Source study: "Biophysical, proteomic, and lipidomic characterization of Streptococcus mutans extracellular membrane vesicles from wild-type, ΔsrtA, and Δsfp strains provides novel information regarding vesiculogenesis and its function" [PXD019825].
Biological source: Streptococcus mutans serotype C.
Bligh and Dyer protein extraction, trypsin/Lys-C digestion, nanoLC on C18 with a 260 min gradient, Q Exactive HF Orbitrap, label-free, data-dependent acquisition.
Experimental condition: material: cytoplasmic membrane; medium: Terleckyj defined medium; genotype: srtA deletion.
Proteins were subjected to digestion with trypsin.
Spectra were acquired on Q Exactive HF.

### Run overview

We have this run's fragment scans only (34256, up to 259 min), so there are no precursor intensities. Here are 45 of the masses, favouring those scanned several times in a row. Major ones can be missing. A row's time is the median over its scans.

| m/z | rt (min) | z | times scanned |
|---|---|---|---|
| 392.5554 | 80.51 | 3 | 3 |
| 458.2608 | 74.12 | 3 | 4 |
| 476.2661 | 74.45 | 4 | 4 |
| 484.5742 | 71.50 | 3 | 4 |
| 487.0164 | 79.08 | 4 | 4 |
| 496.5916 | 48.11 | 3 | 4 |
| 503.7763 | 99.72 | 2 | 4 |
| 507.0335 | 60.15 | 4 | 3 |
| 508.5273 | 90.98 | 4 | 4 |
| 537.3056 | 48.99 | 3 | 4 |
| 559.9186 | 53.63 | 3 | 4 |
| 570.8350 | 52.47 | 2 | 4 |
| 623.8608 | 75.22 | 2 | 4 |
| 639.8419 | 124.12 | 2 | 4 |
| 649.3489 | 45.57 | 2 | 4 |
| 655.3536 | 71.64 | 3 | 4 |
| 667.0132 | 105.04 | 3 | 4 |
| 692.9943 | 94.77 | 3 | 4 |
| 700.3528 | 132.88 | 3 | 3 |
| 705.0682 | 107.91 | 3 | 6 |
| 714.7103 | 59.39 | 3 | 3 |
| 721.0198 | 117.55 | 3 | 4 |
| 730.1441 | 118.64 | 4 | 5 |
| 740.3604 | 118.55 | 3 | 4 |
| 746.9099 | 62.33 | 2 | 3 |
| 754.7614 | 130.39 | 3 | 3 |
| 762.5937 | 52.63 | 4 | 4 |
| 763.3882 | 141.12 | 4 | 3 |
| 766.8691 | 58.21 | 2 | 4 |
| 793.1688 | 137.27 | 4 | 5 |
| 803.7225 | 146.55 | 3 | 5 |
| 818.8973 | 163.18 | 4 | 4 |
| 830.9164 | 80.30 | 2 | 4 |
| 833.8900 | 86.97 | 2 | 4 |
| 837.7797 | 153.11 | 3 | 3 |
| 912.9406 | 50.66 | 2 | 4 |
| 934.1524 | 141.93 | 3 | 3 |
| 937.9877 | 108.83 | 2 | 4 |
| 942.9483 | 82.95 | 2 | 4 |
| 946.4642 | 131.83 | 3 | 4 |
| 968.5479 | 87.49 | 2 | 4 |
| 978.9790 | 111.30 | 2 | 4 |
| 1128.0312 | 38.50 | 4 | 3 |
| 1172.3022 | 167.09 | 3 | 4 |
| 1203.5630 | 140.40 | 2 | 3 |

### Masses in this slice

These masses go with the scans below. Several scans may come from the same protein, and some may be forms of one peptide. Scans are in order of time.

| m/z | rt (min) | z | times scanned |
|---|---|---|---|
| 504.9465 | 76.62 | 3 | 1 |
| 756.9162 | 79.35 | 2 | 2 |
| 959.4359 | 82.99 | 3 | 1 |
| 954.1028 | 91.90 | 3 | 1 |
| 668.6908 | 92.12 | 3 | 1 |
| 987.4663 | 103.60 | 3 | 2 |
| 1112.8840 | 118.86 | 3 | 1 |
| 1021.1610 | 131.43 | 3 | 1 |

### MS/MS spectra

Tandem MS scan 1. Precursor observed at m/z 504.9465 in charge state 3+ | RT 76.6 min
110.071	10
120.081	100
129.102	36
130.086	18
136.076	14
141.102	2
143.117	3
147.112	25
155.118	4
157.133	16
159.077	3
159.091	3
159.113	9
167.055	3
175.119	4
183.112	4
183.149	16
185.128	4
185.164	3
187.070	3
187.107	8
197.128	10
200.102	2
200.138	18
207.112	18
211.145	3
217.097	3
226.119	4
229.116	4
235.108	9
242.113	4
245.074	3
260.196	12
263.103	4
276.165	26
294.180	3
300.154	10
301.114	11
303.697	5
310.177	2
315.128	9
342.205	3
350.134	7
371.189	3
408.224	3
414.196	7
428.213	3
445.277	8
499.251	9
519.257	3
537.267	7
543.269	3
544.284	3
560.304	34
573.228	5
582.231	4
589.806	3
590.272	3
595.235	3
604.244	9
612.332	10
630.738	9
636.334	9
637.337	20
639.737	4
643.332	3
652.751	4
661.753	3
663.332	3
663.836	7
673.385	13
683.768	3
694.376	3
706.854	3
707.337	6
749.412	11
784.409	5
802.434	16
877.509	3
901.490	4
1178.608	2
Annotated peaks: 129.102 is y1-H2O, 130.086 is y1-NH3, 147.112 is y1, 157.133 is a2, 185.128 is b2, 260.196 is y2, 300.154 is b3, 301.114 is int. DGQ, 315.128 is int. DAQ, 371.189 is b4, 414.196 is int. IDGQ, 428.213 is int. LDAQ, 445.277 is y4, 499.251 is b5, 543.269 is y5-NH3, 560.304 is y5, 612.332 is b6, 673.385 is y6, 694.376 is b7-NH3, 784.409 is y7-H2O, 802.434 is y7, 901.490 is y8
Sequences that fit:
- ALDAQLVEIDGQLK 0.99
Likely co-fragmented peptide: VSFDADKLVENFK, 3+, precursor 504.60. Ions: 187.107 is b2, 294.180 is y2, 408.224 is y3, 537.267 is y4, 636.334 is y5, 749.412 is y6, 877.509 is y7, 1178.608 is y10

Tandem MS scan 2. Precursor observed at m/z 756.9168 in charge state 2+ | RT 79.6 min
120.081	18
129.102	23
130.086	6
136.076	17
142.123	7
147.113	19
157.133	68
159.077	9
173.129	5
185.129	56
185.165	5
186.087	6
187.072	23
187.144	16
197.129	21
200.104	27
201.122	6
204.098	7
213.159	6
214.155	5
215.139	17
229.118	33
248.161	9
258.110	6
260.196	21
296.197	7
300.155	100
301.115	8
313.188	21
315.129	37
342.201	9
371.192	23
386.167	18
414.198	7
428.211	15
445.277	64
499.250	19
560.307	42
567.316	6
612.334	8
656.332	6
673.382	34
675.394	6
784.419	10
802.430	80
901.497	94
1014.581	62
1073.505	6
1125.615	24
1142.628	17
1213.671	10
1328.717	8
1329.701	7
Same neutral mass as scan 1, at another charge, but 3 min later. Recurring here: scan 1's b6, y1, y2, y4, y5, y6, y7 and y8.
Annotated peaks: 129.102 is y1-H2O, 130.086 is y1-NH3, 147.113 is y1, 157.133 is a2, 159.077 is int. DA-CO, 185.129 is b2, 185.165 is int. LV-CO, 186.087 is int. GQ, 187.072 is int. DA, 200.104 is int. AQ, 201.122 is int. LD-CO, 213.159 is int. LV, 229.118 is int. LD, 260.196 is y2, 300.155 is b3, 301.115 is int. DGQ, 313.188 is int. AQL, 315.129 is int. DAQ, 342.201 is int. LVE, 371.192 is b4, 414.198 is int. IDGQ, 428.211 is int. LDAQ, 445.277 is y4, 499.250 is b5, 560.307 is y5, 612.334 is b6, 673.382 is y6, 784.419 is y7-H2O, 802.430 is y7, 901.497 is y8, 1014.581 is y9, 1125.615 is y10-NH3, 1213.671 is y11, 1328.717 is y12
Sequences that fit:
- ALDAQLVEIDGQLK 0.99

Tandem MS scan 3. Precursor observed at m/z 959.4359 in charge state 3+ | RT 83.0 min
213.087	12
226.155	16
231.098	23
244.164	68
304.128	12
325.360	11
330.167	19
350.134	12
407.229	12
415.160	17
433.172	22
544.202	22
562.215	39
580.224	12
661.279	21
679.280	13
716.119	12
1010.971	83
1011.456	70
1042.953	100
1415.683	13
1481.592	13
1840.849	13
Annotated peaks: 213.087 is int. TE-H2O, 226.155 is y2-H2O, 231.098 is int. TE, 244.164 is y2, 330.167 is int. TEV, 350.134 is b3, 407.229 is y3, 433.172 is b4-H2O, 562.215 is b5-H2O, 580.224 is b5, 661.279 is b6-H2O, 679.280 is b6, 1042.953 is y18^2
Sequences that fit:
- EGYTEVIPPYMVNHDSM(ox)FGTGQYPK 0.65
- EGYTEVIPPYM(ox)VNHDSMFGTGQYPK 0.20

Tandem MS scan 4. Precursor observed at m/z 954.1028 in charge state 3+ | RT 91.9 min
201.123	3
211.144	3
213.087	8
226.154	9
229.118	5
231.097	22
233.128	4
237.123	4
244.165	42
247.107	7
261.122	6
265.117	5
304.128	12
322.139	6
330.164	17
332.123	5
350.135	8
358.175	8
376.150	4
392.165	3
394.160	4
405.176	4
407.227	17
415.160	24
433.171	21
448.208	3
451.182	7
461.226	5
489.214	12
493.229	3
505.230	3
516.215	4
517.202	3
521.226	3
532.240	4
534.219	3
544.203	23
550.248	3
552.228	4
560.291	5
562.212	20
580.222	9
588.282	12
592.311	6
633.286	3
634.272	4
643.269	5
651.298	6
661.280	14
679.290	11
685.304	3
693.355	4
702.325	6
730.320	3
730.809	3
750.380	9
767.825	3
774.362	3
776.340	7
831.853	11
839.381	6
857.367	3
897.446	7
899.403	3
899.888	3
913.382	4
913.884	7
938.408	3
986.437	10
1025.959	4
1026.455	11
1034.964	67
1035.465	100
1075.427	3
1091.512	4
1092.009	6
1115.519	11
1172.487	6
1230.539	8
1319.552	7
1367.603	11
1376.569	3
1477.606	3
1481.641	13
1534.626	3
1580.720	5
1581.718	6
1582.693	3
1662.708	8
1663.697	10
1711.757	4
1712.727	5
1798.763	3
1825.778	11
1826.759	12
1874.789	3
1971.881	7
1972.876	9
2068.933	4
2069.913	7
Annotated peaks: 201.123 is int. EV-CO, 211.144 is int. IP, 213.087 is int. TE-H2O, 226.154 is y2-H2O, 229.118 is int. EV, 231.097 is int. TE, 233.128 is int. PY-CO, 237.123 is int. YT-CO, 244.165 is y2, 247.107 is int. YT-H2O, 261.122 is int. PY, 265.117 is int. YT, 322.139 is a3, 330.164 is int. TEV, 332.123 is b3-H2O, 350.135 is b3, 358.175 is int. PPY, 376.150 is int. YTE-H2O, 392.165 is int. PYM, 394.160 is int. YTE, 407.227 is y3, 433.171 is b4-H2O, 451.182 is b4, 489.214 is int. PPYM, 493.229 is int. YTEV, 552.228 is a5, 562.212 is b5-H2O, 580.222 is b5, 588.282 is int. PPYMV, 592.311 is y5, 651.298 is a6, 661.280 is b6-H2O, 679.290 is b6, 693.355 is y6, 702.325 is int. PPYMVN, 750.380 is y7, 774.362 is b7-H2O, 897.446 is y8, 986.437 is y17^2, 1025.959 is y18-H2O^2, 1026.455 is y18-NH3^2, 1034.964 is y18^2, 1035.465 is y18^2 iso1, 1091.512 is y19^2, 1092.009 is y19^2 iso1, 1115.519 is y10, 1230.539 is y11, 1367.603 is y12, 1481.641 is y13, 1580.720 is y14, 1581.718 is y14 iso1, 1711.757 is y15, 1874.789 is y16, 1971.881 is y17, 1972.876 is y17 iso1, 2068.933 is y18
Sequences that fit:
- EGYTEVIPPYMVNHDSMFGTGQYPK 0.99

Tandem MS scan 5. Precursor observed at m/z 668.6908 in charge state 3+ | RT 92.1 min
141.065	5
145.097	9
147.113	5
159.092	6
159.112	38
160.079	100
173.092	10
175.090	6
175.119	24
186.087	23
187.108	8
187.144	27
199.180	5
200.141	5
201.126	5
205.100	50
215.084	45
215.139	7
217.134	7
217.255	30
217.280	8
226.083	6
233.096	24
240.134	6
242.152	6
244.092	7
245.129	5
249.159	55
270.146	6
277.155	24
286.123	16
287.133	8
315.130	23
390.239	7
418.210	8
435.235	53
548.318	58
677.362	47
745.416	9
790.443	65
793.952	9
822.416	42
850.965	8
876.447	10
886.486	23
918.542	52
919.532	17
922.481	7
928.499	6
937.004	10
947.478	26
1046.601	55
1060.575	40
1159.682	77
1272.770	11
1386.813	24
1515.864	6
Annotated peaks: 145.097 is int. TA-CO, 173.092 is int. TA, 175.119 is y1, 186.087 is int. AN, 205.100 is a2, 215.084 is b2-H2O, 226.083 is int. EN-H2O, 233.096 is b2, 242.152 is int. LQ, 244.092 is int. EN, 286.123 is b3-H2O, 287.133 is int. TAN, 315.130 is int. NAE, 418.210 is y3-NH3, 435.235 is y3, 548.318 is y4, 677.362 is y5, 790.443 is y6, 793.952 is y13^2, 850.965 is y14^2, 886.486 is y15^2, 918.542 is y7, 928.499 is y16-NH3^2, 937.004 is y16^2, 1046.601 is y8, 1159.682 is y9, 1272.770 is y10, 1386.813 is y11, 1515.864 is y12
Sequences that fit:
- MTANAENILQKLELPYR 0.99

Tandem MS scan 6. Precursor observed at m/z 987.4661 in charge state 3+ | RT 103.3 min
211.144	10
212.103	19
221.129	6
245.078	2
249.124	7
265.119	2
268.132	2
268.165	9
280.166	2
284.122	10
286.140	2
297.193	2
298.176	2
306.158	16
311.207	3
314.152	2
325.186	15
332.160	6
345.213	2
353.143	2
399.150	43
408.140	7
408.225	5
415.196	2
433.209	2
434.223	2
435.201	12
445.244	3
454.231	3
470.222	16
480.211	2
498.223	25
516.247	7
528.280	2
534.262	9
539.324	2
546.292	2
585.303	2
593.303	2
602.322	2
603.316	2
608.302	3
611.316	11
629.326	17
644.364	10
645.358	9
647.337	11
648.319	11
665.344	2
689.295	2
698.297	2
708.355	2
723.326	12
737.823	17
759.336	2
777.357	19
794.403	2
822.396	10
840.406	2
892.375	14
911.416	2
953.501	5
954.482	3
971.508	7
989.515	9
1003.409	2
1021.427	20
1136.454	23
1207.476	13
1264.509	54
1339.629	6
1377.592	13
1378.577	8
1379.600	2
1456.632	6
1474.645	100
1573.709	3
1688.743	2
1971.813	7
Annotated peaks: 211.144 is int. LP, 212.103 is int. PN, 221.129 is a2, 245.078 is int. DE, 249.124 is b2, 268.165 is int. PLG, 284.122 is int. PAD, 306.158 is y2, 325.186 is int. LPN, 332.160 is b3-H2O, 399.150 is int. PADD, 433.209 is b4-H2O, 435.201 is y3, 454.231 is int. PLGAD, 534.262 is y4, 608.302 is int. PNIPAD, 647.337 is b6-H2O, 648.319 is y5, 665.344 is b6, 689.295 is y12^2, 737.823 is y13^2, 759.336 is y6-H2O, 777.357 is y6, 892.375 is y7, 971.508 is b9-H2O, 989.515 is b9, 1003.409 is y8-H2O, 1021.427 is y8, 1136.454 is y9, 1207.476 is y10, 1264.509 is y11, 1377.592 is y12, 1456.632 is y13-H2O, 1474.645 is y13, 1573.709 is y14, 1688.743 is y15
Sequences that fit:
- TFTTTLPNIPADDVPLGADEDENVEMR 0.98

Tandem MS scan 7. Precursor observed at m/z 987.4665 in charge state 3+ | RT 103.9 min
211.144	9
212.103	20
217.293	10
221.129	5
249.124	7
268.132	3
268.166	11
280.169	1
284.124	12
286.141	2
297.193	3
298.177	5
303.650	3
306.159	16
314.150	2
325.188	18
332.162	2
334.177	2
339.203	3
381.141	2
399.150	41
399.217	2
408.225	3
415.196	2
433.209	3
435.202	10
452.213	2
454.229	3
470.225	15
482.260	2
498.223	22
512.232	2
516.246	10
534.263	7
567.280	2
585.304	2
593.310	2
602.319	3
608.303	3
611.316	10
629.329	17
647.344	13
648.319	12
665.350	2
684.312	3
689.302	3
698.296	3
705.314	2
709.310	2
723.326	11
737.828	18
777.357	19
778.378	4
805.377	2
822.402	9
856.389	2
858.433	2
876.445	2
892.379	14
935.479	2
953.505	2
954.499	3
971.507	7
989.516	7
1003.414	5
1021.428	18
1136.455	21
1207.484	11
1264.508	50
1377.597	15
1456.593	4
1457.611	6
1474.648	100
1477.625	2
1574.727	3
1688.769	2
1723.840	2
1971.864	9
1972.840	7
Same precursor as scan 6. Recurring here: that scan's y8, y9, y10, y11, y12, y12^2, y13 and y13^2.
Annotated peaks: 211.144 is int. LP, 212.103 is int. PN, 221.129 is a2, 249.124 is b2, 268.166 is int. PLG, 284.124 is int. PAD, 306.159 is y2, 325.188 is int. LPN, 332.162 is b3-H2O, 339.203 is int. PLGA, 399.150 is int. PADD, 433.209 is b4-H2O, 435.202 is y3, 454.229 is int. PLGAD, 498.223 is int. PADDV, 608.303 is int. PNIPAD, 647.344 is b6-H2O, 648.319 is y5, 665.350 is b6, 689.302 is y12^2, 737.828 is y13^2, 777.357 is y6, 858.433 is b8-H2O, 876.445 is b8, 892.379 is y7, 1003.414 is y8-H2O, 1021.428 is y8, 1136.455 is y9, 1207.484 is y10, 1264.508 is y11, 1377.597 is y12, 1457.611 is y13-NH3, 1474.648 is y13, 1971.864 is y18
Sequences that fit:
- TFTTTLPNIPADDVPLGADEDENVEMR 0.99

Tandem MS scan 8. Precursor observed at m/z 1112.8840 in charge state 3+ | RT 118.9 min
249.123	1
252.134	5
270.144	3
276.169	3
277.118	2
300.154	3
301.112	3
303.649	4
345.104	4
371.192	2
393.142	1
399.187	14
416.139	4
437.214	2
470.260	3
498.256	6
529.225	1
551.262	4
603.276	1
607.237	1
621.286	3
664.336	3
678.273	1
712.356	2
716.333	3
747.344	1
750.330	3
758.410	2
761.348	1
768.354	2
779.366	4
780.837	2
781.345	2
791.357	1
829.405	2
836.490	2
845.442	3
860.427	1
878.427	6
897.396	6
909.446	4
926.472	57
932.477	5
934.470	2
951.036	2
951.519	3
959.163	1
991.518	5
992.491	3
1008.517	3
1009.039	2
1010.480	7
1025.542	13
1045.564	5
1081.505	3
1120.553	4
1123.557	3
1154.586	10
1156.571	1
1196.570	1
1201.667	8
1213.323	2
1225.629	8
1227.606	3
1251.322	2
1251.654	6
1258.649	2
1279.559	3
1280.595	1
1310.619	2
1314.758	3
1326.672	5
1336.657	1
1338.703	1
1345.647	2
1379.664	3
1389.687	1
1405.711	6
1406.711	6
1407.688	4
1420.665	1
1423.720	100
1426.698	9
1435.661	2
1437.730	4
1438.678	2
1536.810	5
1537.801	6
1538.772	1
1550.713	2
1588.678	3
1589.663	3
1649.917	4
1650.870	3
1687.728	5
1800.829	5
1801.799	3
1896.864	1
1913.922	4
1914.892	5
Annotated peaks: 249.123 is int. TF, 252.134 is int. PTA-H2O, 270.144 is int. PTA, 276.169 is b2, 277.118 is int. FE, 300.154 is int. LAD, 301.112 is int. ADN, 345.104 is int. DND, 393.142 is int. NDY, 399.187 is int. PTAE, 416.139 is int. ADND, 498.256 is int. PTAEV, 603.276 is b5-H2O, 621.286 is b5, 712.356 is y12^2, 716.333 is y5, 768.354 is b6, 829.405 is y6, 897.396 is b7, 909.446 is y7-NH3, 926.472 is y7, 992.491 is b8-H2O, 1008.517 is y8-NH3, 1010.480 is b8, 1025.542 is y8, 1081.505 is b9, 1154.586 is y9, 1156.571 is b20^2, 1196.570 is b10, 1225.629 is y10, 1326.672 is y11, 1405.711 is y12-H2O, 1406.711 is y12-NH3, 1423.720 is y12, 1536.810 is y13, 1537.801 is y13 iso1, 1588.678 is b13, 1649.917 is y14, 1687.728 is b14, 1800.829 is b15, 1896.864 is b16-NH3, 1913.922 is b16
Sequences that fit:
- FKEDTFELADNDYVLIPTAEVPLTNYYR 0.99

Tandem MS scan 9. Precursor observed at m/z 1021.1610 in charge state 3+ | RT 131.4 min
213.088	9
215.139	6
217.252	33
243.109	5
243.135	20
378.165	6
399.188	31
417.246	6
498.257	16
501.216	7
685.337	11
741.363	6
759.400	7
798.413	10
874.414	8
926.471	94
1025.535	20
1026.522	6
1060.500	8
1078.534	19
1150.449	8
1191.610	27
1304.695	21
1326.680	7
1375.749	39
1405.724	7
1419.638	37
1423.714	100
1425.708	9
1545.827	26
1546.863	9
Relative to scan 8, the neutral mass is about 275.17 Da lighter. Recurring here: scan 8's y7, y8 and y12.
Annotated peaks: 378.165 is int. TFE, 399.188 is int. PTAE, 498.257 is int. PTAEV, 926.471 is y7, 1025.535 is y8, 1150.449 is b10, 1423.714 is y12
Sequences that fit:
- EDTFELADNDYVLIPTAEVPLTNYYR 0.60

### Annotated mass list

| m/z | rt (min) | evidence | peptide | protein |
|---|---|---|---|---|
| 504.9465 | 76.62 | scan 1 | ALDAQLVEIDGQLK | serS |
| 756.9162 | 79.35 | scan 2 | ALDAQLVEIDGQLK | serS |
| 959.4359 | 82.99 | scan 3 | EGYTEVIPPYMVNHDSM(ox)FGTGQYPK (site uncertain) | serS |
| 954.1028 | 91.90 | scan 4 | EGYTEVIPPYMVNHDSMFGTGQYPK | serS |
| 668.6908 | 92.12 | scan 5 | MTANAENILQKLELPYR | serS |
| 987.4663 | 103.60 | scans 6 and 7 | TFTTTLPNIPADDVPLGADEDENVEMR | serS |
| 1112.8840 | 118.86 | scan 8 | FKEDTFELADNDYVLIPTAEVPLTNYYR | serS |
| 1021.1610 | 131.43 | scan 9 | EDTFELADNDYVLIPTAEVPLTNYYR (uncertain) | serS, if the peptide is right |

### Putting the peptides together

- Scans 1, 2, 3, 4, 5, 6, 7 and 8: 5 peptides of Serine--tRNA ligase (serS, Q8DSB7). These scans cover residues 85-125, 188-240 and 301-317 of its 426 residues. Scan 9 may belong here too.